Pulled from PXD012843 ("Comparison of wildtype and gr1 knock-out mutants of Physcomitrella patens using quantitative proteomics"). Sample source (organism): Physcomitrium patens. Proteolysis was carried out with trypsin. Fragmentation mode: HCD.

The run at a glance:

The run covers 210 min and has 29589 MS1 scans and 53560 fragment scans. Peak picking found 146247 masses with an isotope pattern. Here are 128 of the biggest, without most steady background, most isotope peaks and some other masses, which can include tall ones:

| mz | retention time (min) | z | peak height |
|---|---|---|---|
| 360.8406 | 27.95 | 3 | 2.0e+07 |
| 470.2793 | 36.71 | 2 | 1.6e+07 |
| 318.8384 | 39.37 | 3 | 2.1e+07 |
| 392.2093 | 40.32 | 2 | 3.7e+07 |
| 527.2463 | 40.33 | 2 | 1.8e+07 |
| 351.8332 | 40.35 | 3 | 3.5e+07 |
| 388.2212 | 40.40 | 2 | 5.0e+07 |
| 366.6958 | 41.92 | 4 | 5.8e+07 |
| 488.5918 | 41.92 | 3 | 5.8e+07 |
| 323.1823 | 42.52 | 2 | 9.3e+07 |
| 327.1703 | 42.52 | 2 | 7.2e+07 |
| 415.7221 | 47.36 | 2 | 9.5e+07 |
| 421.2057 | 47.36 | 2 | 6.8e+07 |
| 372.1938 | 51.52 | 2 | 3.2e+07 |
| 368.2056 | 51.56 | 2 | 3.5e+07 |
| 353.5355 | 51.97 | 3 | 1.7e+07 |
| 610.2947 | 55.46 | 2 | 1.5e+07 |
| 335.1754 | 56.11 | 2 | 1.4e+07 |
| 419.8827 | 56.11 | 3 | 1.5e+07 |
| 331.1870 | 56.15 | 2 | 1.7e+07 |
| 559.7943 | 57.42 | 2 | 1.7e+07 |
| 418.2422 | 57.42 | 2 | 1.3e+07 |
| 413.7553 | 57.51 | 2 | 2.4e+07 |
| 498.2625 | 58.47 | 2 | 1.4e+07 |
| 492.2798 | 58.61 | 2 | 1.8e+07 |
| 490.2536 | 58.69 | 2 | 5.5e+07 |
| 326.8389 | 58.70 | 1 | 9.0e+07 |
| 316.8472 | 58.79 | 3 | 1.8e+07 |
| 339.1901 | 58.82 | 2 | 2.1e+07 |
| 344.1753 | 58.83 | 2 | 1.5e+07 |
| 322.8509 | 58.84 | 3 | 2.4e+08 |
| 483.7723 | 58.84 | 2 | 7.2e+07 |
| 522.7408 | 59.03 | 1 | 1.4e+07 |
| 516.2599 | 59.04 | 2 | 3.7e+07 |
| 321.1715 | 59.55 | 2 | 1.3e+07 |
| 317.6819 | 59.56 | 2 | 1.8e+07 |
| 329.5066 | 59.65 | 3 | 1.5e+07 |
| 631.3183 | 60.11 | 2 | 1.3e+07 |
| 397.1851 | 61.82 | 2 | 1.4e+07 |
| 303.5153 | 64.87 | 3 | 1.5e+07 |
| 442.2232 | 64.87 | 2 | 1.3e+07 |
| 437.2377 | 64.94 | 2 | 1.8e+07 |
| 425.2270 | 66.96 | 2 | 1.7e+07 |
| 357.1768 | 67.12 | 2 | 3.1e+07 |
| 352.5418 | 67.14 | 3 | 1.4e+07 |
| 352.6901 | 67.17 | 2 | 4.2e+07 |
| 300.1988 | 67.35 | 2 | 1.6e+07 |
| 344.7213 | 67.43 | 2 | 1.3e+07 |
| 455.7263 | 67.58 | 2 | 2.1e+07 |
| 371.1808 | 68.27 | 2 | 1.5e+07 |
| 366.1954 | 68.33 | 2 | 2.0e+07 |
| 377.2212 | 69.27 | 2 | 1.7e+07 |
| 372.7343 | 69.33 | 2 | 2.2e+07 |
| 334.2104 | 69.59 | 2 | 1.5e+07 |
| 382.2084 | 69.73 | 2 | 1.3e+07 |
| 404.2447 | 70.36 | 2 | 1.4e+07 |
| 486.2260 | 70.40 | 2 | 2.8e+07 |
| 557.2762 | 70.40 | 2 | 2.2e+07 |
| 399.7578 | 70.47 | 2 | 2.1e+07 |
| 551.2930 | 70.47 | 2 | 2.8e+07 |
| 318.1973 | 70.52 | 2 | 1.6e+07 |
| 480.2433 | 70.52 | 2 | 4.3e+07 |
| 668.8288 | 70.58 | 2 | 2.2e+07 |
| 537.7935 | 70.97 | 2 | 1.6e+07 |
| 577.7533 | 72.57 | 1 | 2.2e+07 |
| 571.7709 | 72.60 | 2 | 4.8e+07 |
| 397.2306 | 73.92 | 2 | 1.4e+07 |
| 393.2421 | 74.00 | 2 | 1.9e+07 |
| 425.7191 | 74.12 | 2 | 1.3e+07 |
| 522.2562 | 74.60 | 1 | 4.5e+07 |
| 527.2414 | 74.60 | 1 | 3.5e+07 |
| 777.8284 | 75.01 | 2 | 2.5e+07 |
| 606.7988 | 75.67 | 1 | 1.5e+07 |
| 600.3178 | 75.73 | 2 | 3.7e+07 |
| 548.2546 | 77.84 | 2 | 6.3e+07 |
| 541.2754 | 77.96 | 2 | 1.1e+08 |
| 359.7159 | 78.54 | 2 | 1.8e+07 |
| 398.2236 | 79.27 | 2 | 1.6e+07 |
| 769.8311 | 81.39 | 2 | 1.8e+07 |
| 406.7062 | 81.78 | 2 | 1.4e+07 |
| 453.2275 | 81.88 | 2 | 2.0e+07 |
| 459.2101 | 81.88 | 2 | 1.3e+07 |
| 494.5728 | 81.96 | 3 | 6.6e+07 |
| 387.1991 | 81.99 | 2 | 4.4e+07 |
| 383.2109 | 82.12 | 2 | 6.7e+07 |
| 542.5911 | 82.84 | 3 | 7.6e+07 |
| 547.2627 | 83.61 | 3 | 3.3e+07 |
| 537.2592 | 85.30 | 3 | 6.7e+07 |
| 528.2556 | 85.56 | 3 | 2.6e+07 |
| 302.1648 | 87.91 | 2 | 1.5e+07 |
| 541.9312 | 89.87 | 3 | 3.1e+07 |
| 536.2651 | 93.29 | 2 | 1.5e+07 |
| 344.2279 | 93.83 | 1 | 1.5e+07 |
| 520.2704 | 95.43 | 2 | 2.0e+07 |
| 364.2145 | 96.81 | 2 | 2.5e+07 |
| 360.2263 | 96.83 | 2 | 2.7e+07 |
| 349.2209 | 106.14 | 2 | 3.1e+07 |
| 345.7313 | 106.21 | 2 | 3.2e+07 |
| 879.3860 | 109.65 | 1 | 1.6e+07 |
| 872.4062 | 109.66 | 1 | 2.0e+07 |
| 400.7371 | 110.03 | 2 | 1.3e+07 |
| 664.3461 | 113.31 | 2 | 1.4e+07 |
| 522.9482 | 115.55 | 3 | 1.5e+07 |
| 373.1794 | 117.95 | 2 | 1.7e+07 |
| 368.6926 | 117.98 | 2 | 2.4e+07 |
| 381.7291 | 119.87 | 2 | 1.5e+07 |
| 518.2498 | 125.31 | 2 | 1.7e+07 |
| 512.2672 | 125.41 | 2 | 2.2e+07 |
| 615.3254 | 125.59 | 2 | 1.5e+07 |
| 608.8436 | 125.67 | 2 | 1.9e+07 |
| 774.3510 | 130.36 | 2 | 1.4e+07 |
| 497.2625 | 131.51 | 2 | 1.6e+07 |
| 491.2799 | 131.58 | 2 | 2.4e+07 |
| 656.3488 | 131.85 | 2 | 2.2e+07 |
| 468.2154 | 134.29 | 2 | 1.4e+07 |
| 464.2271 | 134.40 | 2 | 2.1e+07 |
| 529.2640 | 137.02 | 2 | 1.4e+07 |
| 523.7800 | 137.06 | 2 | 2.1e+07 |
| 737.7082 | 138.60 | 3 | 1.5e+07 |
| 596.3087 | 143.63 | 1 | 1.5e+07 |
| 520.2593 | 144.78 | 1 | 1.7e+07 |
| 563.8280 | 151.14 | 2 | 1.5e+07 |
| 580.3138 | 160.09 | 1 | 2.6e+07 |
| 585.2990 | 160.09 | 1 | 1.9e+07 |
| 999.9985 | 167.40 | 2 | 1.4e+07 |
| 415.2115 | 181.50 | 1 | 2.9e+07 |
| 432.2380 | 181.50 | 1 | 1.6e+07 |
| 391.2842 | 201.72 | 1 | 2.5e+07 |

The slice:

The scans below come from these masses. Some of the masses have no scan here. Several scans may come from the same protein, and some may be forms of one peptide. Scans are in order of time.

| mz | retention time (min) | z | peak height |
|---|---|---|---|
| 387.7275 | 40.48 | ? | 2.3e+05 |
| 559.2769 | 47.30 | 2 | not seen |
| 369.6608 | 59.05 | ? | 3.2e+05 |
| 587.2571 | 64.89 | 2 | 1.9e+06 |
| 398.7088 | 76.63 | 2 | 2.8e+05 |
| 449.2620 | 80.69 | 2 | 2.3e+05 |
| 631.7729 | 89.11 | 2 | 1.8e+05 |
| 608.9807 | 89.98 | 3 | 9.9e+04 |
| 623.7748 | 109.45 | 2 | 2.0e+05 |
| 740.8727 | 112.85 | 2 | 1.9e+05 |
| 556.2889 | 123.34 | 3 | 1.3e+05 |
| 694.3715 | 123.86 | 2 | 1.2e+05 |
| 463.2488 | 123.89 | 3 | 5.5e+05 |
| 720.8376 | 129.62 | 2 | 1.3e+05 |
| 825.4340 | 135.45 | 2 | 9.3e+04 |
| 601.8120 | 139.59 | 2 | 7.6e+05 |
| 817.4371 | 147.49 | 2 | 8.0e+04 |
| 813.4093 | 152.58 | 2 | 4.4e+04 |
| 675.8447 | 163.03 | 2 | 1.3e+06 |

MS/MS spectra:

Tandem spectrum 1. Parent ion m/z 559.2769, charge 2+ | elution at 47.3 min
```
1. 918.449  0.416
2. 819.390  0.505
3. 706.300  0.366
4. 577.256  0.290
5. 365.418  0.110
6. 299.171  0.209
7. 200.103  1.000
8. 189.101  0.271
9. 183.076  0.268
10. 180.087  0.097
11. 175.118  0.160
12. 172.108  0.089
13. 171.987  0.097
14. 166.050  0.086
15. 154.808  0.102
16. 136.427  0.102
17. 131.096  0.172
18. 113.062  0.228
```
Proposed peptides:
1) AQVLESEGER (99%)
From: Band 7 domain-containing protein (LOC112291801, A0A2K1JGH9)
Annotated peaks:
175.118 y1
577.256 y5
706.300 y6
819.390 y7
918.449 y8
200.103 b2
299.171 b3
183.076 b2-NH3
172.108 a2

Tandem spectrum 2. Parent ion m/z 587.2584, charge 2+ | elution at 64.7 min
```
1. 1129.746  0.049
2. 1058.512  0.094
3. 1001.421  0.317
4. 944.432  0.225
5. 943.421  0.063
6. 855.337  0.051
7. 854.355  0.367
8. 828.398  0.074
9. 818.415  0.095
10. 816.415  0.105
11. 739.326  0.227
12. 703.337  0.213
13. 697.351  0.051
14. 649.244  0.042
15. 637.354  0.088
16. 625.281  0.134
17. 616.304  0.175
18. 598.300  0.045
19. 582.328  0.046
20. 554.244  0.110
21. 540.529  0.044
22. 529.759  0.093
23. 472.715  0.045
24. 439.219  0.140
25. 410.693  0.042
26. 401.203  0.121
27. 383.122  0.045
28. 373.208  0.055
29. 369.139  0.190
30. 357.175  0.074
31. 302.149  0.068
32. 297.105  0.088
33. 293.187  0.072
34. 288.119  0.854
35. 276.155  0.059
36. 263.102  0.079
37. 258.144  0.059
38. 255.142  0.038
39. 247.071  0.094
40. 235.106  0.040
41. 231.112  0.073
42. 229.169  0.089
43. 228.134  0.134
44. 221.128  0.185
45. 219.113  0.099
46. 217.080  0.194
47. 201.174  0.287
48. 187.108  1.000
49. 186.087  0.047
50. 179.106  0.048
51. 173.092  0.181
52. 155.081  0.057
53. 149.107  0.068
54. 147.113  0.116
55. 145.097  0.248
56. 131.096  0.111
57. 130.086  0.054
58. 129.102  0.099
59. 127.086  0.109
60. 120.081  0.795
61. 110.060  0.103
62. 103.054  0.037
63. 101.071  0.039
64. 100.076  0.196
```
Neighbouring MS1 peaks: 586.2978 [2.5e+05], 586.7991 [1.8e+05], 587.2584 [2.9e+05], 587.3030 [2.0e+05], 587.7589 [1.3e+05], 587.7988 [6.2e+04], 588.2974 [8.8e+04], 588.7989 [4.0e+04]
Proposed peptides:
1) ATFDNADYEK (99%)
From: Sedoheptulose-1,7-bisphosphatase, chloroplastic (LOC112282587, A0A2K1KIH9)
Annotated peaks:
147.113 y1
276.155 y2
439.219 y3
554.244 y4
625.281 y5
739.326 y6
854.355 y7
1001.421 y8
173.092 b2
129.102 y1-H2O
130.086 y1-NH3
258.144 y2-H2O
155.081 b2-H2O
302.149 b3-H2O
145.097 a2
120.081 Imm-F

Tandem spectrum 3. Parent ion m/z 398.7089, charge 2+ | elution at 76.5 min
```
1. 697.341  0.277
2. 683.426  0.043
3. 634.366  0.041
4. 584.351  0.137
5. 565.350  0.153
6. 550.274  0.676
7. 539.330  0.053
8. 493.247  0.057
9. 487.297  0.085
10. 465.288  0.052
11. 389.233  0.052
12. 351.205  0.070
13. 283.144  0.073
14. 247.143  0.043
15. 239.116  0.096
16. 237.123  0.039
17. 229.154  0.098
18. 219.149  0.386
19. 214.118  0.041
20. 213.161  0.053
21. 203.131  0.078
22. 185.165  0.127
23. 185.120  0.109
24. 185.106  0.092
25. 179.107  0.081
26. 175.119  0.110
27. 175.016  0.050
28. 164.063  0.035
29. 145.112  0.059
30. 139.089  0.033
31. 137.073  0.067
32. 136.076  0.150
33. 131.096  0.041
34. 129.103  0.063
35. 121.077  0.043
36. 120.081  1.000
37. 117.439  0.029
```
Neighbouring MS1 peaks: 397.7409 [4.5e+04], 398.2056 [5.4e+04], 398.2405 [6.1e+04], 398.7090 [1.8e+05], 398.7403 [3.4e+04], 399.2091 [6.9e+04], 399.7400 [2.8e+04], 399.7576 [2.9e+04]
Proposed peptides:
1) VFGGFNR (65%)
From: S-formylglutathione hydrolase (LOC112288905, A0A2K1JU13), if the peptide is right
Annotated peaks:
175.119 y1
493.247 y4
550.274 y5
697.341 y6
247.143 b2
219.149 a2
120.081 Imm-F

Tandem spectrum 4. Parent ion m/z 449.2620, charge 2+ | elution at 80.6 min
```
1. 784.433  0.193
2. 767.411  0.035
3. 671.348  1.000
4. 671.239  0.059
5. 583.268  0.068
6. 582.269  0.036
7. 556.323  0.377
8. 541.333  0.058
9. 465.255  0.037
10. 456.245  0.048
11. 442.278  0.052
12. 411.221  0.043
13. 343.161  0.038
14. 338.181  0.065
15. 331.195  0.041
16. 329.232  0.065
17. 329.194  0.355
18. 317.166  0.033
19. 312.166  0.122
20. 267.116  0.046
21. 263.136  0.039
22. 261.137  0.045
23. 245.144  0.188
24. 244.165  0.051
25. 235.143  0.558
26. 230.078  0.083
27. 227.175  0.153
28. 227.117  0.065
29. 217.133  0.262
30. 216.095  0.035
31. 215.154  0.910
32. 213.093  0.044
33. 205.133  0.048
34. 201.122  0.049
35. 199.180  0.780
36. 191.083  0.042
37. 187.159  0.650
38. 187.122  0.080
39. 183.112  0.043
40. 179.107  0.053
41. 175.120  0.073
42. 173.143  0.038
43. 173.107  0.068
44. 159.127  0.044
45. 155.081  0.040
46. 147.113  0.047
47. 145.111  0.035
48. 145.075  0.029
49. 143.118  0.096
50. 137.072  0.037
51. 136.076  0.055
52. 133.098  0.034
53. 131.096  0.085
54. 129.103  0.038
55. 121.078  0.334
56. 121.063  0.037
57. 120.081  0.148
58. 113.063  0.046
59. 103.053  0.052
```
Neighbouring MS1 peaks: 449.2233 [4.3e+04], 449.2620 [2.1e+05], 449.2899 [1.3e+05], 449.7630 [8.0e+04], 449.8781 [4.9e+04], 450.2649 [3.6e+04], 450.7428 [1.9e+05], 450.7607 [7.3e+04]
Proposed peptides:
1) IIDNIPGR (99%)
From: alanine transaminase (LOC112278870, A0A2K1L012)
Annotated peaks:
175.120 y1
329.194 y3
442.278 y4
556.323 y5
671.348 y6
784.433 y7
227.175 b2
456.245 b4
312.166 y3-NH3
767.411 y7-NH3
199.180 a2
343.161 internal-IDN

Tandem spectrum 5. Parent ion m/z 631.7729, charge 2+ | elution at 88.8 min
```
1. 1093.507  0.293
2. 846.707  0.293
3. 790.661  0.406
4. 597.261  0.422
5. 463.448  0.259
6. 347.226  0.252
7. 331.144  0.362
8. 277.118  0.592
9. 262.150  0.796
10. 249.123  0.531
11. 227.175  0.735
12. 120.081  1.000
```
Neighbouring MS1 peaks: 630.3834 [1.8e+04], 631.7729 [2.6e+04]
Proposed peptides:
1) FEEM[+15.9949]LYGDSR (90%)
From: a variant or close relative of Sedoheptulose-1,7-bisphosphatase, chloroplastic (LOC112282587, A0A2K1KIH9)
Annotated peaks:
262.150 y2
597.261 y5
277.118 b2
249.123 a2
120.081 Imm-F

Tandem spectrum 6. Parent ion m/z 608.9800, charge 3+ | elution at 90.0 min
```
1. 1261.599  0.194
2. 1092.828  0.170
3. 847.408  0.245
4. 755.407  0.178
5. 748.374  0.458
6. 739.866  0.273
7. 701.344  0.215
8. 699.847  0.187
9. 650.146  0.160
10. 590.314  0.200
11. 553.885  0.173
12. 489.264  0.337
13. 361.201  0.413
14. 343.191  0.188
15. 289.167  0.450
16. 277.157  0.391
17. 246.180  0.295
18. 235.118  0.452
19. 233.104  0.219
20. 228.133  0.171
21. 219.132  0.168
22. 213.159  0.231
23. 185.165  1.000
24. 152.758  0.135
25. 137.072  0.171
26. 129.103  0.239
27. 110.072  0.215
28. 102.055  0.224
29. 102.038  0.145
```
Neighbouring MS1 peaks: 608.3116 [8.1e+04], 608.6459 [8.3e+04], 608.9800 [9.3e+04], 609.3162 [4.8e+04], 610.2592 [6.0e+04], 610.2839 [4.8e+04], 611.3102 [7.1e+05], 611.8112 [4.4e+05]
Proposed peptides:
1) IVDPHTVDVEQTGGEVK at M+2 (90%)
From: Glutathione reductase (LOC112282001, A9STA0)
Annotated peaks:
246.180 y2
489.264 y5
590.314 y6
847.408 y8
699.847 y13^2+
748.374 y14^2+
213.159 b2
129.103 y1-H2O
701.344 y7-NH3
739.866 y14-NH3^2+
185.165 a2
235.118 internal-PH
102.055 Imm-E
110.072 Imm-H

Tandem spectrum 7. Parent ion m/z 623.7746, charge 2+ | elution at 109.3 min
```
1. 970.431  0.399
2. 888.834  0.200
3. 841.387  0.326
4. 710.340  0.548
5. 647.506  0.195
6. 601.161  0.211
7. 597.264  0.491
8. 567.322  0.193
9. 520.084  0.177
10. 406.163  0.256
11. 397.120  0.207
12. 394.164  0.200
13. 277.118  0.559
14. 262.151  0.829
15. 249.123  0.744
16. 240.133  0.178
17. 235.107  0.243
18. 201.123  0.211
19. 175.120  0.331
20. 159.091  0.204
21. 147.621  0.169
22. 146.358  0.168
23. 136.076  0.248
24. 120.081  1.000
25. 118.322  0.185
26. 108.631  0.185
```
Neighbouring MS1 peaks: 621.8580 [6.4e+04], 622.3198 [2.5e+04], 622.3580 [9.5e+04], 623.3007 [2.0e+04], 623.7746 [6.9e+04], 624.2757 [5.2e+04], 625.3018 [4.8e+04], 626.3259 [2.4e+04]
Relative to scan 5, the neutral mass is about 16.00 Da lighter. Recurring here: that scan's b2, y2 and y5.
Proposed peptides:
1) FEEMLYGDSR (99%)
From: a variant or close relative of Sedoheptulose-1,7-bisphosphatase, chloroplastic (LOC112282587, A0A2K1KIH9)
Annotated peaks:
175.120 y1
262.151 y2
597.264 y5
710.340 y6
841.387 y7
970.431 y8
277.118 b2
406.163 b3
249.123 a2
120.081 Imm-F
136.076 Imm-Y

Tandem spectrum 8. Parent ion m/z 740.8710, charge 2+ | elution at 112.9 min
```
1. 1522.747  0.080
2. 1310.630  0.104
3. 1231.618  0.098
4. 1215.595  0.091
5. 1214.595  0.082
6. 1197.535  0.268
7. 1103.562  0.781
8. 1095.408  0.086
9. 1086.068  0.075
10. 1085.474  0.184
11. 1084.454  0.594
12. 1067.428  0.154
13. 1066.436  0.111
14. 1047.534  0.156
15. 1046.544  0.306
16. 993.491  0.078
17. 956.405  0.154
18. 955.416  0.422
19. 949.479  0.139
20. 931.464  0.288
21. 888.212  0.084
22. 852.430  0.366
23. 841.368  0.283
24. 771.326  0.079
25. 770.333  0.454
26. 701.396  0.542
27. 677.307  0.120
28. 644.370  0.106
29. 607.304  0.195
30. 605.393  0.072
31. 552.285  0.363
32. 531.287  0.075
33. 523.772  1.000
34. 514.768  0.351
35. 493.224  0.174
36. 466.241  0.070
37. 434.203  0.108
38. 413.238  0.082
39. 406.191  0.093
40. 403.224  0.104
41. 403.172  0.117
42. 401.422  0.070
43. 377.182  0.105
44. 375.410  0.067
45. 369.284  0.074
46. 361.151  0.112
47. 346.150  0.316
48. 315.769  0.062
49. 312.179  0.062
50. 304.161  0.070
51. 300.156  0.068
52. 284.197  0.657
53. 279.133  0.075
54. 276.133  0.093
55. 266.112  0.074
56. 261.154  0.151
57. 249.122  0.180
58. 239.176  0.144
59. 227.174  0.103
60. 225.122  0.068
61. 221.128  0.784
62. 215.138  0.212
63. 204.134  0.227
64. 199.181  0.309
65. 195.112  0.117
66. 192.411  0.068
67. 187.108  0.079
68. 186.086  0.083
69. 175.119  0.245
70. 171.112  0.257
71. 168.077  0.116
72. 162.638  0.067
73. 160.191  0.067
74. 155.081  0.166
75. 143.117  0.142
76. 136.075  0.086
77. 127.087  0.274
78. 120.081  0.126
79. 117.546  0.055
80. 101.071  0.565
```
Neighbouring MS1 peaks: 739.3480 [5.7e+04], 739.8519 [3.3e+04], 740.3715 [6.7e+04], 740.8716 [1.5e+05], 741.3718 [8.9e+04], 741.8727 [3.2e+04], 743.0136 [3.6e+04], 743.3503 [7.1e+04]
Proposed peptides:
1) GLLIENAGGYSSDGK (99%)
From: Sedoheptulose-1,7-bisphosphatase, chloroplastic (LOC112282587, A0A2K1KIH9)
Annotated peaks:
204.134 y2
406.191 y4
493.224 y5
770.333 y8
841.368 y9
955.416 y10
1084.454 y11
1197.535 y12
1310.630 y13
171.112 b2
284.197 b3
187.108 y2-NH3
1066.436 y11-H2O
1067.428 y11-NH3
143.117 a2
186.086 internal-AGG
136.075 Imm-Y

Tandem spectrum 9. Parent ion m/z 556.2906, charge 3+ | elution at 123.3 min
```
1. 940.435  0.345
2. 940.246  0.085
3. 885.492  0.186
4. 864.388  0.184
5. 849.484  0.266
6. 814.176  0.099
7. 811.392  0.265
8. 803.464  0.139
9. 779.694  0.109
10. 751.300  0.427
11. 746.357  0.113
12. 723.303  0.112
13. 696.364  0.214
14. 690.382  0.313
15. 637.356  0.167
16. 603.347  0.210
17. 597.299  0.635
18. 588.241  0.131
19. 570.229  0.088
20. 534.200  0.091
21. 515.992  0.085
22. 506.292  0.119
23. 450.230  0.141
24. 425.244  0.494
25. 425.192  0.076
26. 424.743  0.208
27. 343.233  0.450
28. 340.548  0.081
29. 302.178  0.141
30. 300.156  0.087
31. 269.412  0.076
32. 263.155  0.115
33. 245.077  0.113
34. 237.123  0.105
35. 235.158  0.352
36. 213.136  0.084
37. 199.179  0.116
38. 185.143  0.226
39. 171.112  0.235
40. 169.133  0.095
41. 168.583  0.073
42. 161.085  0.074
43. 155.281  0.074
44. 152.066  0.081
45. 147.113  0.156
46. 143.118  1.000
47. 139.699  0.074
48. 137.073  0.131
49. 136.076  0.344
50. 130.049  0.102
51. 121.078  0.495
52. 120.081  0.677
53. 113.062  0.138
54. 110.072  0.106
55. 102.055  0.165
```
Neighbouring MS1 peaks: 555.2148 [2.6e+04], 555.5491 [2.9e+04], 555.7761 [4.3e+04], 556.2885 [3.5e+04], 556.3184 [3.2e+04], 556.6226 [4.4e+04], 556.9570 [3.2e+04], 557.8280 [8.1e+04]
Proposed peptides:
1) YHDTAYILSPYPVK (99%)
From: Dolichyl-diphosphooligosaccharide--protein glycosyltransferase subunit 1 (LOC112273312, A0A2K1IVF1)
Annotated peaks:
147.113 y1
343.233 y3
506.292 y4
603.347 y5
302.178 y5^2+
690.382 y6
803.464 y7
588.241 b5
751.300 b6
864.388 b7
570.229 b5-H2O
723.303 a6
110.072 Imm-H
136.076 Imm-Y

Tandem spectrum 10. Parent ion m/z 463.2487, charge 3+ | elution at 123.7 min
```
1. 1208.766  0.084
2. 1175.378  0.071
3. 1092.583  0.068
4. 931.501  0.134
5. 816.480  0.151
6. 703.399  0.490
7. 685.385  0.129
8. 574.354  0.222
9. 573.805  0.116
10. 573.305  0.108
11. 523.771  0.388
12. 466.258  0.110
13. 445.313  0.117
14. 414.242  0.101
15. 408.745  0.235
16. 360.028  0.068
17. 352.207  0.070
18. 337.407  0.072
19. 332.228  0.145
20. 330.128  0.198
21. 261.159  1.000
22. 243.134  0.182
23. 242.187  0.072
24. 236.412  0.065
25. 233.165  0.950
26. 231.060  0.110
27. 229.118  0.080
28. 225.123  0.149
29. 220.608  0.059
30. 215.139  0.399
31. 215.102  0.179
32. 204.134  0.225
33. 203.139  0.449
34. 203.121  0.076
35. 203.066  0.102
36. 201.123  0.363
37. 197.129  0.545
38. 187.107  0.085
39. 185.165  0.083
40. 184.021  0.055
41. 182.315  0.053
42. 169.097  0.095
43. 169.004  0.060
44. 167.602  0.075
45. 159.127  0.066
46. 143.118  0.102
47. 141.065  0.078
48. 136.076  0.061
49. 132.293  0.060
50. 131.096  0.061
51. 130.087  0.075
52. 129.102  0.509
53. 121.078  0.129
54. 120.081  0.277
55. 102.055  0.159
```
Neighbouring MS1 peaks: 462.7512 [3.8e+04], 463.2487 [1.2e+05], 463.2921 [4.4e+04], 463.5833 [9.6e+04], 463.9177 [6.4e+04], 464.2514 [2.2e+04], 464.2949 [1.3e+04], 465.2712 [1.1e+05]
Proposed peptides:
1) ELVDDIEELKGK (99%)
From: Cyanobacterial aminoacyl-tRNA synthetase CAAD domain-containing protein (LOC112286070, A0A2K1K7R8)
Annotated peaks:
204.134 y2
332.228 y3
445.313 y4
574.354 y5
703.399 y6
352.207 y6^2+
816.480 y7
408.745 y7^2+
931.501 y8
466.258 y8^2+
523.771 y9^2+
573.305 y10^2+
243.134 b2
129.102 y1-H2O
130.087 y1-NH3
187.107 y2-NH3
685.385 y6-H2O
225.123 b2-H2O
102.055 a1
215.139 a2
330.128 internal-VDD
573.805 y10^2+ isotope

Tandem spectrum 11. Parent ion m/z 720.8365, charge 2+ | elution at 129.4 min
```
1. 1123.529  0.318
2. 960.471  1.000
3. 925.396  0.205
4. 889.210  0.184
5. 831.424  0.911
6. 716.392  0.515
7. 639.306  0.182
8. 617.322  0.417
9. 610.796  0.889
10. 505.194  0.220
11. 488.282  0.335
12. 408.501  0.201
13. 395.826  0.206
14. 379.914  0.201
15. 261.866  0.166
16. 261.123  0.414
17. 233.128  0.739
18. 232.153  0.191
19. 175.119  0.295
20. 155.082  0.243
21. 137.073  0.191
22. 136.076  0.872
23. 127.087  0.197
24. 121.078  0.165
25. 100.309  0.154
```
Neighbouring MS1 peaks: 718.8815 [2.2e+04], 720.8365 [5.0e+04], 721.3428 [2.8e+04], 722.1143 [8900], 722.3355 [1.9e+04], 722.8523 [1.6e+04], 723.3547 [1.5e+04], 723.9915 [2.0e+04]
Proposed peptides:
1) YGPYEDVEALER (99%)
From: Dolichyl-diphosphooligosaccharide--protein glycosyltransferase subunit 1 (LOC112273312, A0A2K1IVF1)
Annotated peaks:
175.119 y1
488.282 y4
617.322 y5
716.392 y6
831.424 y7
960.471 y8
1123.529 y9
610.796 y10^2+
639.306 y11^2+
127.087 internal-GP-CO
155.082 internal-GP
233.128 internal-PY-CO
261.123 internal-PY
505.194 internal-PYED
136.076 Imm-Y

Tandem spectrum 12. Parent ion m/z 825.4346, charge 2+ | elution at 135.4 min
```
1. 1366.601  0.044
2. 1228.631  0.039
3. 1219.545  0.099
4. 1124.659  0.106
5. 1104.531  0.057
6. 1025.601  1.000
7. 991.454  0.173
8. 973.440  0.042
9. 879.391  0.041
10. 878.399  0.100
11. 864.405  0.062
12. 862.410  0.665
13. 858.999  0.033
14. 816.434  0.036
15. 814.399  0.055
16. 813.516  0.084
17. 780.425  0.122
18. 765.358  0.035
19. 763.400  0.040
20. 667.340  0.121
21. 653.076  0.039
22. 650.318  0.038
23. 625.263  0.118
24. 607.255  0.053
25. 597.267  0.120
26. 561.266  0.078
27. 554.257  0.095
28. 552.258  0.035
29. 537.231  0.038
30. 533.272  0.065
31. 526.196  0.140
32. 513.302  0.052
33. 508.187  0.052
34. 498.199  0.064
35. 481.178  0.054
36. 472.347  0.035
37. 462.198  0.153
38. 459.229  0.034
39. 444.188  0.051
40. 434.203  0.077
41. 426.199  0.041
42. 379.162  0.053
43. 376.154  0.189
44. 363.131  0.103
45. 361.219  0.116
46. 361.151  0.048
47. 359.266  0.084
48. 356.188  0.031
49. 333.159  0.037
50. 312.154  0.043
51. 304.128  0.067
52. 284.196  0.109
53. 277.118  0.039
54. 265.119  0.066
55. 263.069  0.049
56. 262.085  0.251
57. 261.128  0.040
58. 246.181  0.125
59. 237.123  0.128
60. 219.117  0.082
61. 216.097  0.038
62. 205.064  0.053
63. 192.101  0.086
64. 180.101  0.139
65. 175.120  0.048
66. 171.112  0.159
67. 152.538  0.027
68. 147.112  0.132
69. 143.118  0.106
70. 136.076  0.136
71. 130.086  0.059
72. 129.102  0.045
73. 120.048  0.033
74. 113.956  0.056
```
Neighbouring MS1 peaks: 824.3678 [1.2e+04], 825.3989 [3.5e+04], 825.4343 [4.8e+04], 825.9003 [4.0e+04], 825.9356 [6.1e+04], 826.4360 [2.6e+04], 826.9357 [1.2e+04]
Proposed peptides:
1) YTGGM[+15.9949]VPDVNQIIVK (65%)
2) YTGGM[+15.9949]VPDVNQLIVK (35%)
The sequence fits with Ile and with Leu.
From: Sedoheptulose-1,7-bisphosphatase, chloroplastic (LOC112282587, A0A2K1KIH9)
Annotated peaks, taking the likeliest candidate:
147.112 y1
246.181 y2
359.266 y3
472.347 y4
813.516 y7
1025.601 y9
513.302 y9^2+
1124.659 y10
265.119 b2
379.162 b4
526.196 b5
625.263 b6
129.102 y1-H2O
130.086 y1-NH3
304.128 b3-H2O
361.151 b4-H2O
462.198 b5-CH4SO
508.187 b5-H2O
561.266 b6-CH4SO
607.255 b6-H2O
237.123 a2
498.199 a5
597.267 a6
816.434 p-H2O^2+
216.097 internal-TGG
262.085 internal-GGM[+15.9949]
312.154 internal-VPD
363.131 internal-TGGM[+15.9949]
426.199 internal-PDVN
554.257 internal-PDVNQ
667.340 internal-PDVNQI
136.076 Imm-Y

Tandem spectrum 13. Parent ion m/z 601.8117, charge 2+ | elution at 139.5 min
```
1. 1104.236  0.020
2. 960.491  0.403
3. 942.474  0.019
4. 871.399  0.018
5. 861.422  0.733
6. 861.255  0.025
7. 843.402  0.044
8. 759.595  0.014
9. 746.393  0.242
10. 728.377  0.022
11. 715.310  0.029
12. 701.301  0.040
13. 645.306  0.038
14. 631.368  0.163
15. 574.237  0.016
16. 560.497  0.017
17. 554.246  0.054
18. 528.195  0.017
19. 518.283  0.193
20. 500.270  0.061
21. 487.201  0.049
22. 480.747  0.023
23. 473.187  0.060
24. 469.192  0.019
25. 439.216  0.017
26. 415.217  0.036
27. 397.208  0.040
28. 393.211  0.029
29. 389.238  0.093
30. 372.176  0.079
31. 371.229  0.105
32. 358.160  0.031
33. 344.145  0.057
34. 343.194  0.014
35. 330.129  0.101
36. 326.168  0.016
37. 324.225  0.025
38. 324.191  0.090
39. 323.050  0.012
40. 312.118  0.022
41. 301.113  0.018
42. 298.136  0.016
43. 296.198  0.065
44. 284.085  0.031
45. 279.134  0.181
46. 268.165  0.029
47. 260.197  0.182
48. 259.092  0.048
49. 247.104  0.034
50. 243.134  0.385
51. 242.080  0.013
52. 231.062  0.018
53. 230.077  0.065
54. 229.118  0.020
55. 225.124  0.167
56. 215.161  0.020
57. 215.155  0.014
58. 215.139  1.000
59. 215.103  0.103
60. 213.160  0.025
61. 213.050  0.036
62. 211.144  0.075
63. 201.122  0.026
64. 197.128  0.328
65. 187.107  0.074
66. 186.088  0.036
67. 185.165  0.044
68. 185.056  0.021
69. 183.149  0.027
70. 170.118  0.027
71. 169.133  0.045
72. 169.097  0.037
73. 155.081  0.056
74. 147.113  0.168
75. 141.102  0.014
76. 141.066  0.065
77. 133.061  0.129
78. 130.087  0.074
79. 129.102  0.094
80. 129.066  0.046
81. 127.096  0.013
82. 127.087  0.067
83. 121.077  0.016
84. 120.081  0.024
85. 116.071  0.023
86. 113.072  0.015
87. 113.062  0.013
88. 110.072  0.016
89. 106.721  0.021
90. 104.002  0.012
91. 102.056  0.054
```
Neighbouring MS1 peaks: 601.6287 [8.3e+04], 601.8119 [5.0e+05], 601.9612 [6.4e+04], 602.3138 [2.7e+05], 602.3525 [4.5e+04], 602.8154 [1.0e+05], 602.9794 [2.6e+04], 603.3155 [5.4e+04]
Compared with scan 10, the neutral mass is about 185.12 Da lighter. Recurring here: scan 10's b2. Moved by the same mass: that scan's y3 to 147.113 (y1 here), y4 to 260.197 (y2 here), y5 to 389.238 (y3 here), y6 to 518.283 (y4 here), y7 to 631.368 (y5 here).
Proposed peptides:
1) ELVDDIEELK (99%)
From: Cyanobacterial aminoacyl-tRNA synthetase CAAD domain-containing protein (LOC112286070, A0A2K1K7R8)
Annotated peaks:
147.113 y1
260.197 y2
389.238 y3
518.283 y4
631.368 y5
746.393 y6
861.422 y7
960.491 y8
480.747 y8^2+
243.134 b2
129.102 y1-H2O
130.087 y1-NH3
371.229 y3-H2O
500.270 y4-H2O
728.377 y6-H2O
843.402 y7-H2O
942.474 y8-H2O
225.124 b2-H2O
324.191 b3-H2O
439.216 b4-H2O
554.246 b5-H2O
102.056 a1
215.139 a2
185.165 internal-LV-CO
187.107 internal-VD-CO
201.122 internal-DI-CO
213.160 internal-LV
215.103 internal-VD
229.118 internal-DI
231.062 internal-DD
259.092 internal-EE
330.129 internal-VDD
344.145 internal-DDI
358.160 internal-DIE
372.176 internal-IEE
473.187 internal-DDIE
487.201 internal-DIEE

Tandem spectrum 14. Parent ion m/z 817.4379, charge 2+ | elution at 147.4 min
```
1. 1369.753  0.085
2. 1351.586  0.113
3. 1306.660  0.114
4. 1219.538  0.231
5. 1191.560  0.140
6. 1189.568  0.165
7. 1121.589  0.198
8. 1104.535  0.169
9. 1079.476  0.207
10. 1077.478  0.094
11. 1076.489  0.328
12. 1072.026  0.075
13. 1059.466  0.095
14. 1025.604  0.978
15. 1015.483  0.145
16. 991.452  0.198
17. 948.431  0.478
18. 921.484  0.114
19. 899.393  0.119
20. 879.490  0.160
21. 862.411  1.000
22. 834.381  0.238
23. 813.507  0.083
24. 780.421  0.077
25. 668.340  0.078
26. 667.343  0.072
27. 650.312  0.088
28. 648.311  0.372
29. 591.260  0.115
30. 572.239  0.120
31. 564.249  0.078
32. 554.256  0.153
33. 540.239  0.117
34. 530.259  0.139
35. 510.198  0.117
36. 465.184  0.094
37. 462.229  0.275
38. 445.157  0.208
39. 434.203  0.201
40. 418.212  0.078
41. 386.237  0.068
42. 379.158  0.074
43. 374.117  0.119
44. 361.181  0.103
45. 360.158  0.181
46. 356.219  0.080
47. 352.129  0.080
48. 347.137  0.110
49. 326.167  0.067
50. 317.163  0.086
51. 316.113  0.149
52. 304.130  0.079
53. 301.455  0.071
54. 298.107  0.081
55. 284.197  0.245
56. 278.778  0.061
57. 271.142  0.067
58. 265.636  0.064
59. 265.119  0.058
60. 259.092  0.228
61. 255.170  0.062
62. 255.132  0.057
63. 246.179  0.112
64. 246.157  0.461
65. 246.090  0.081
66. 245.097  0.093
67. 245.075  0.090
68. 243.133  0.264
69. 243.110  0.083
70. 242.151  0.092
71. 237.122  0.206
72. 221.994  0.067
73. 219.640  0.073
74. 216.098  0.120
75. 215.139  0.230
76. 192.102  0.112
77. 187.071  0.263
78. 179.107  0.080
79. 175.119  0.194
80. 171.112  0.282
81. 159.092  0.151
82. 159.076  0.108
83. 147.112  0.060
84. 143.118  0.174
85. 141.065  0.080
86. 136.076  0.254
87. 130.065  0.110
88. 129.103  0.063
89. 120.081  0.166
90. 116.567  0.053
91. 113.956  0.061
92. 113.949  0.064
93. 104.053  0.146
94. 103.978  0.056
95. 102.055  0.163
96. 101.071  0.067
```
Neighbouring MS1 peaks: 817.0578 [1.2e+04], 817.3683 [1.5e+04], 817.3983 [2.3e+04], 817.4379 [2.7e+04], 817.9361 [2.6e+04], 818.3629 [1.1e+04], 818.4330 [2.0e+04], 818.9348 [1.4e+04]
Proposed peptides:
1) YTGGMVPDVNQIIVK (65%)
2) YTGGMVPDVNQLIVK (35%)
The sequence fits with Ile and with Leu.
From: Sedoheptulose-1,7-bisphosphatase, chloroplastic (LOC112282587, A0A2K1KIH9)
Annotated peaks, taking the likeliest candidate:
147.112 y1
246.179 y2
813.507 y7
1025.604 y9
1369.753 y13
265.119 b2
379.158 b4
510.198 b5
129.103 y1-H2O
304.130 b3-H2O
591.260 b6-H2O
237.122 a2
101.071 Imm-Q
104.053 Imm-M
136.076 Imm-Y

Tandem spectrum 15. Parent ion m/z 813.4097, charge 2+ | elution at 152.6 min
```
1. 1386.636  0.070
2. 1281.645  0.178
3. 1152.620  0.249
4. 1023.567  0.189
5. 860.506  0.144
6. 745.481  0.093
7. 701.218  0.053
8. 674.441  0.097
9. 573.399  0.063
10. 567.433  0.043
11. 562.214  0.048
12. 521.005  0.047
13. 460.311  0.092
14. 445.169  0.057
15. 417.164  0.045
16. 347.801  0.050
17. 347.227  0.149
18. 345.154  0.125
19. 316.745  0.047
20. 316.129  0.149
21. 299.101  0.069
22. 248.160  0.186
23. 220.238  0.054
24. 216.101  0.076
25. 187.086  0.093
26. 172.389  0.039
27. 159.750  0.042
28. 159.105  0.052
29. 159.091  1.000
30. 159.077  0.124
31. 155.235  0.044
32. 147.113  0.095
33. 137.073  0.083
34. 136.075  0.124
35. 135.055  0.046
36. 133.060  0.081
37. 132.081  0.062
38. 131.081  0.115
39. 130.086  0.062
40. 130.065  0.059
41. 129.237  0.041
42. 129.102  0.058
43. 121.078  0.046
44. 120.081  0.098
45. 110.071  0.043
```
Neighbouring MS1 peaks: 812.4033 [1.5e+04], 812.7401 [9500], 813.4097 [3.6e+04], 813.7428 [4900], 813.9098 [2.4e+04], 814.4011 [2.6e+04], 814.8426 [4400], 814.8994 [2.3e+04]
Proposed peptides:
1) SAWEEYDATLLVTK (99%)
From: S-formylglutathione hydrolase (LOC112288905, A0A2K1JU13)
Annotated peaks:
147.113 y1
248.160 y2
347.227 y3
460.311 y4
573.399 y5
674.441 y6
745.481 y7
860.506 y8
1023.567 y9
1152.620 y10
1281.645 y11
159.077 b2
345.154 b3
129.102 y1-H2O
130.086 y1-NH3
131.081 a2
316.129 internal-WE
445.169 internal-WEE
136.075 Imm-Y
159.091 Imm-W

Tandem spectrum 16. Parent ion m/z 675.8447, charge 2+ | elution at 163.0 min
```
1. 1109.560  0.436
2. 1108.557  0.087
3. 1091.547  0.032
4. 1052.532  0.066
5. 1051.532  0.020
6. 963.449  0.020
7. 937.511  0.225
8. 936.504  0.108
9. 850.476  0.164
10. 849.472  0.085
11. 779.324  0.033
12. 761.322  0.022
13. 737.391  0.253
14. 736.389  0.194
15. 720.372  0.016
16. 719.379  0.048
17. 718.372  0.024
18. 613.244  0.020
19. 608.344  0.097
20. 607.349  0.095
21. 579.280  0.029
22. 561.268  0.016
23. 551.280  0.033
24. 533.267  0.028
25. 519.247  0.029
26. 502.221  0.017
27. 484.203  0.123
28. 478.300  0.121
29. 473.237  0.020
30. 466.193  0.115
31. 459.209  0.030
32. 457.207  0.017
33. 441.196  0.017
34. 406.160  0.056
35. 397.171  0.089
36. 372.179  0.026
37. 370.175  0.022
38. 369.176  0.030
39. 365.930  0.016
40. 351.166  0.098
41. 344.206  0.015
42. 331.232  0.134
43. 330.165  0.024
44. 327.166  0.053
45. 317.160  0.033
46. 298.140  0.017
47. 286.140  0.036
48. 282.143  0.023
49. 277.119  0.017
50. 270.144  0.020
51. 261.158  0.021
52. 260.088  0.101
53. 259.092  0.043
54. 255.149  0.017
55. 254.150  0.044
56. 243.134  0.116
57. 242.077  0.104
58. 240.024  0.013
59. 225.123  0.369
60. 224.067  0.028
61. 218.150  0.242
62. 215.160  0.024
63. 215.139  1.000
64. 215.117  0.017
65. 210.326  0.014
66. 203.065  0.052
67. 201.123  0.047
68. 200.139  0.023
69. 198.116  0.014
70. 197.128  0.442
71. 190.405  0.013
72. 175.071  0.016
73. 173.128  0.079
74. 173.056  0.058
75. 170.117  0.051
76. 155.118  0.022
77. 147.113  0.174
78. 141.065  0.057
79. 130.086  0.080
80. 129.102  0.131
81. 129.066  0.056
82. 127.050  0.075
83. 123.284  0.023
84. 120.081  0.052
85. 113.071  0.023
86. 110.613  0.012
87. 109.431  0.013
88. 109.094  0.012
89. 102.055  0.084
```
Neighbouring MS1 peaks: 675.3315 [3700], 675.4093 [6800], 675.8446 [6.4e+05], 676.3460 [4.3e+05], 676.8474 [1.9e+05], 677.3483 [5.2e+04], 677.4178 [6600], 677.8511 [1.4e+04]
Proposed peptides:
1) ELGDSLEEFLAK (99%)
From: Sedoheptulose-1,7-bisphosphatase, chloroplastic (LOC112282587, A0A2K1KIH9)
Annotated peaks:
147.113 y1
218.150 y2
331.232 y3
478.300 y4
607.349 y5
736.389 y6
849.472 y7
936.504 y8
1051.532 y9
1108.557 y10
243.134 b2
502.221 b5
129.102 y1-H2O
130.086 y1-NH3
200.139 y2-H2O
201.123 y2-NH3
718.372 y6-H2O
225.123 b2-H2O
282.143 b3-H2O
397.171 b4-H2O
484.203 b5-H2O
102.055 a1
215.139 a2
173.056 internal-GD
175.071 internal-DS-CO
203.065 internal-DS
242.077 internal-GDS-H2O
259.092 internal-EE
260.088 internal-GDS
261.158 internal-FL
277.119 internal-EF
286.140 internal-LGD
330.165 internal-SLE
372.179 internal-LEE
406.160 internal-EEF
459.209 internal-SLEE
519.247 internal-LEEF
120.081 Imm-F

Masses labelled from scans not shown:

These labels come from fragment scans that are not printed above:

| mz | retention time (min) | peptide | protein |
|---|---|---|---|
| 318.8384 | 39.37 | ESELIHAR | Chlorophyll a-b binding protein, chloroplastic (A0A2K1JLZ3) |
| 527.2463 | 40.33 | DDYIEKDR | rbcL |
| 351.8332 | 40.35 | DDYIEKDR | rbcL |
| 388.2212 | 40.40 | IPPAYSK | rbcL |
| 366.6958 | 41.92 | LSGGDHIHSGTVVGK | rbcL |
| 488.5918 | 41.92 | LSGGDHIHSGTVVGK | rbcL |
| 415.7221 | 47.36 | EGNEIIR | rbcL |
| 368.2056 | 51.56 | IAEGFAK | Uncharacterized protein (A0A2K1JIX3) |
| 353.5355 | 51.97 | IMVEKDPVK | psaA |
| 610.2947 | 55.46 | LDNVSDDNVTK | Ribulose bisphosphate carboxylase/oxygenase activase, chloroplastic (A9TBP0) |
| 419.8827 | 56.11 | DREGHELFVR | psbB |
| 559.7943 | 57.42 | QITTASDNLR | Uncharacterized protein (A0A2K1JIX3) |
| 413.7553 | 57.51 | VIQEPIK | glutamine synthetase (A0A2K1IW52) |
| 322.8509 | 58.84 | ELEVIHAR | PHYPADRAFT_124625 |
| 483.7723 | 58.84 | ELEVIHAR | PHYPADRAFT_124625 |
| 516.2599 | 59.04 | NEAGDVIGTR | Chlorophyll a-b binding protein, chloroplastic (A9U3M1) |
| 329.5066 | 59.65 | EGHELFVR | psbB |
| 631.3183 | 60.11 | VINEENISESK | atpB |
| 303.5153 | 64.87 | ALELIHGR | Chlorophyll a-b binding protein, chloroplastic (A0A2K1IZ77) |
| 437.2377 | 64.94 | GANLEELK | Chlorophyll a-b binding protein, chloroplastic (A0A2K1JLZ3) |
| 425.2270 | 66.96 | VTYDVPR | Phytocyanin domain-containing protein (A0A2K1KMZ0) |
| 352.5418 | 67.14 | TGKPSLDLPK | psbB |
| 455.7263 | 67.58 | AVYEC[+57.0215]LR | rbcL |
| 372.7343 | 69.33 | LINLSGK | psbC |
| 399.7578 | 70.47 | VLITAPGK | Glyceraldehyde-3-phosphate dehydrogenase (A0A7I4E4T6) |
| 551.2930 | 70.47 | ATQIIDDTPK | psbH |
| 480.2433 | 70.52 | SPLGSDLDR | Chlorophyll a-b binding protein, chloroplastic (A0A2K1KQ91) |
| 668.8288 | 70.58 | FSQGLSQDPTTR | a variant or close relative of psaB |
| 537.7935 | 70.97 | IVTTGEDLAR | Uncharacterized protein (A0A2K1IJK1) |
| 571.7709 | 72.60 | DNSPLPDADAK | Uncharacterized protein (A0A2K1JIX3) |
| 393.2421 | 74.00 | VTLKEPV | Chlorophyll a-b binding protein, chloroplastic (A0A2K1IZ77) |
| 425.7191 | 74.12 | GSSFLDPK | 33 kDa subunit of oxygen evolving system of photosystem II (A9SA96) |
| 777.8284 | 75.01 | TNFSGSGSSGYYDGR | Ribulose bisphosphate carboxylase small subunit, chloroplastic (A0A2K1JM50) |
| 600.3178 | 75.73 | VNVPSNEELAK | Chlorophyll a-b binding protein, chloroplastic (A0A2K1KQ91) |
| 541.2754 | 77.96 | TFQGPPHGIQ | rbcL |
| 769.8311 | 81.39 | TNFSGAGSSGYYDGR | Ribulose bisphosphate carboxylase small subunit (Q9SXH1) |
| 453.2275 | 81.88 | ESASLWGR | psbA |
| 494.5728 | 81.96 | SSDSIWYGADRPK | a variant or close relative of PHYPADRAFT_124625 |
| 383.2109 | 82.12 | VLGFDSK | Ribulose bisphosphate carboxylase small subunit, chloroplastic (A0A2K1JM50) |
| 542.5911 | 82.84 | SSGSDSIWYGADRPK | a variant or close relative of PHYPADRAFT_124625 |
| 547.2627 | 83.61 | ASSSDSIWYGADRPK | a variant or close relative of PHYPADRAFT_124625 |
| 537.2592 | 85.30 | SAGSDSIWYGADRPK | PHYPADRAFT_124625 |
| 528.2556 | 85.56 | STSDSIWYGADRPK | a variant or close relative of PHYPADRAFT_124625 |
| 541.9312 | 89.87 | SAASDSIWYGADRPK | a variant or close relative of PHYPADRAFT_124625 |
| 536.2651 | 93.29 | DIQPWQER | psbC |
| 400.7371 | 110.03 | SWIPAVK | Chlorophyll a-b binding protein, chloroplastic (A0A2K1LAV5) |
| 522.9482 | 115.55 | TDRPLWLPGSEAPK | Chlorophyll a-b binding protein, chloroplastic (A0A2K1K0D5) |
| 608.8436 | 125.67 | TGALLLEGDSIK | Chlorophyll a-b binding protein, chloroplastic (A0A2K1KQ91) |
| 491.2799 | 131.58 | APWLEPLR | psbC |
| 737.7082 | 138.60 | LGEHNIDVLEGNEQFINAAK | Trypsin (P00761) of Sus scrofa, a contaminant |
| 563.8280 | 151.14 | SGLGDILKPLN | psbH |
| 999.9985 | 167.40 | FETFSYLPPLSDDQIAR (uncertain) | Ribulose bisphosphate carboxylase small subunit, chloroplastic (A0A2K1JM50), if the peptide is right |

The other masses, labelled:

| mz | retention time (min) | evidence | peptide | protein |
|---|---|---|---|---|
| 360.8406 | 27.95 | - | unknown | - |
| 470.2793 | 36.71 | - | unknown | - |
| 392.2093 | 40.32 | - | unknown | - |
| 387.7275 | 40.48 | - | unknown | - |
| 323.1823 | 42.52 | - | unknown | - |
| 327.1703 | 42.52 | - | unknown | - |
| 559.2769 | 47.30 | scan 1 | AQVLESEGER | Band 7 domain-containing protein (A0A2K1JGH9) |
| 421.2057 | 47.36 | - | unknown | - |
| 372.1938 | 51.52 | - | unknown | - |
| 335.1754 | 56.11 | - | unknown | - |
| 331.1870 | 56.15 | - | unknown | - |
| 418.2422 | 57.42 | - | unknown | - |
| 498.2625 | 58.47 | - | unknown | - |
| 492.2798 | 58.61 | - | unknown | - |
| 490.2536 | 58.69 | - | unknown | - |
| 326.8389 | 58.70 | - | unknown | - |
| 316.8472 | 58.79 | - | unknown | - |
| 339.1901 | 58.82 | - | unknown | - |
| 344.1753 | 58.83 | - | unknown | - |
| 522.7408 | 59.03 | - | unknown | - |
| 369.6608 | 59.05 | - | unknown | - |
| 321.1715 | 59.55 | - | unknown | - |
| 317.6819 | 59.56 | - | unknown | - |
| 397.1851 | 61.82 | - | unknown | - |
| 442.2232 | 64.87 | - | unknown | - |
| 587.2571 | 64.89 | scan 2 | ATFDNADYEK | Sedoheptulose-1,7-bisphosphatase, chloroplastic (A0A2K1KIH9) |
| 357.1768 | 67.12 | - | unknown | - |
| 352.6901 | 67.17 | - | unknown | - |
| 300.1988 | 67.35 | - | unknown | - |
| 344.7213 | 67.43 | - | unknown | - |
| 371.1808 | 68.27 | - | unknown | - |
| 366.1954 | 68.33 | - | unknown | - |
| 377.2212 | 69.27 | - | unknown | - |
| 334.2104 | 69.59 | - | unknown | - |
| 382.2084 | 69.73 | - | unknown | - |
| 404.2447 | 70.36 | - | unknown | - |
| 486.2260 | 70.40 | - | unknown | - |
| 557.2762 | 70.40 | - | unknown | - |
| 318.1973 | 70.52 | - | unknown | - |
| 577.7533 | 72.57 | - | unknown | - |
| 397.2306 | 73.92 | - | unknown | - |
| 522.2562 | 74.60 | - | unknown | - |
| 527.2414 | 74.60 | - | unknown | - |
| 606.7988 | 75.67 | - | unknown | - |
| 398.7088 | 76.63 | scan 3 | VFGGFNR (uncertain) | S-formylglutathione hydrolase (A0A2K1JU13), if the peptide is right |
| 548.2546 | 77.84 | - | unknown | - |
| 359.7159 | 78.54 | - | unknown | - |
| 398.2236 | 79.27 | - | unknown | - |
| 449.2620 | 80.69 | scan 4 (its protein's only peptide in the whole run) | IIDNIPGR | alanine transaminase (A0A2K1L012) (rests on one peptide) |
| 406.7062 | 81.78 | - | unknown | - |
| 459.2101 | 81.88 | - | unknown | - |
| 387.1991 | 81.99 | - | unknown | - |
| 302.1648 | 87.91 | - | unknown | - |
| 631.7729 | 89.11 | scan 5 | FEEM[+15.9949]LYGDSR | a variant or close relative of Sedoheptulose-1,7-bisphosphatase, chloroplastic (A0A2K1KIH9) |
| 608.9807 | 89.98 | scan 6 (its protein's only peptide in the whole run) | IVDPHTVDVEQTGGEVK at M+2 | Glutathione reductase (A9STA0) (rests on one peptide) |
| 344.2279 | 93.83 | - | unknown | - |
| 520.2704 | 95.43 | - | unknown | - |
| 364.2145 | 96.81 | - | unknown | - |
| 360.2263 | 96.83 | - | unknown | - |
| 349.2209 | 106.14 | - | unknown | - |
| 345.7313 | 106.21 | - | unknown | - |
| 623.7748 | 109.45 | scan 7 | FEEMLYGDSR | a variant or close relative of Sedoheptulose-1,7-bisphosphatase, chloroplastic (A0A2K1KIH9) |
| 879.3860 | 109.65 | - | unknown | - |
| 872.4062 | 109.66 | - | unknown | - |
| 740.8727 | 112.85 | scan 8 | GLLIENAGGYSSDGK | Sedoheptulose-1,7-bisphosphatase, chloroplastic (A0A2K1KIH9) |
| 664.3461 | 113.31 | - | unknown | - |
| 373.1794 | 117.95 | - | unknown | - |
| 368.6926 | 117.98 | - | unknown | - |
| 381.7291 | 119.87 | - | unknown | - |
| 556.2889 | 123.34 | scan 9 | YHDTAYILSPYPVK | Dolichyl-diphosphooligosaccharide--protein glycosyltransferase subunit 1 (A0A2K1IVF1) |
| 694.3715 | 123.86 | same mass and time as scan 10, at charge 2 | ELVDDIEELKGK | Cyanobacterial aminoacyl-tRNA synthetase CAAD domain-containing protein (A0A2K1K7R8) |
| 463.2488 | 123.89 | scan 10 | ELVDDIEELKGK | Cyanobacterial aminoacyl-tRNA synthetase CAAD domain-containing protein (A0A2K1K7R8) |
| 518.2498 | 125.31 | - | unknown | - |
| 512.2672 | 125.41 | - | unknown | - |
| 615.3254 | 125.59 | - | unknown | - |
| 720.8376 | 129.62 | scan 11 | YGPYEDVEALER | Dolichyl-diphosphooligosaccharide--protein glycosyltransferase subunit 1 (A0A2K1IVF1) |
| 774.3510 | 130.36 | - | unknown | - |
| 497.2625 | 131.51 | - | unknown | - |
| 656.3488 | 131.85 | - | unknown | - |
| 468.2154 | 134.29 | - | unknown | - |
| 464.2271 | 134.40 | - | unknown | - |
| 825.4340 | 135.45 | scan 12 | YTGGM[+15.9949]VPDVNQIIVK (I or L uncertain) | Sedoheptulose-1,7-bisphosphatase, chloroplastic (A0A2K1KIH9) |
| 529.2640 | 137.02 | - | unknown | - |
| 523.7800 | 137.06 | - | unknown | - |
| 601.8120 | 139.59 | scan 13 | ELVDDIEELK | Cyanobacterial aminoacyl-tRNA synthetase CAAD domain-containing protein (A0A2K1K7R8) |
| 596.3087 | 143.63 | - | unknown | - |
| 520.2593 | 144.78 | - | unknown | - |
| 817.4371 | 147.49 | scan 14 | YTGGMVPDVNQIIVK (I or L uncertain) | Sedoheptulose-1,7-bisphosphatase, chloroplastic (A0A2K1KIH9) |
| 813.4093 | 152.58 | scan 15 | SAWEEYDATLLVTK | S-formylglutathione hydrolase (A0A2K1JU13) |
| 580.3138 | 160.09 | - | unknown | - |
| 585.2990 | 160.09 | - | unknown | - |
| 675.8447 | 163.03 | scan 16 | ELGDSLEEFLAK | Sedoheptulose-1,7-bisphosphatase, chloroplastic (A0A2K1KIH9) |
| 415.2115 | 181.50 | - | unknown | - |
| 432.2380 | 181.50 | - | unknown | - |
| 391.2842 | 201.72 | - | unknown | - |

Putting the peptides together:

- Scans 2, 5, 7, 8, 12, 14 and 16: 5 peptides of Sedoheptulose-1,7-bisphosphatase, chloroplastic (LOC112282587, A0A2K1KIH9) or of its close relatives.
- Scans 9 and 11: 2 peptides of Dolichyl-diphosphooligosaccharide--protein glycosyltransferase subunit 1 (LOC112273312, A0A2K1IVF1). These scans cover residues 152-165 and 196-207 of its 626 residues.
- Scans 10 and 13: 2 peptides of Cyanobacterial aminoacyl-tRNA synthetase CAAD domain-containing protein (LOC112286070, A0A2K1K7R8). These scans cover residues 152-163 of its 174 residues.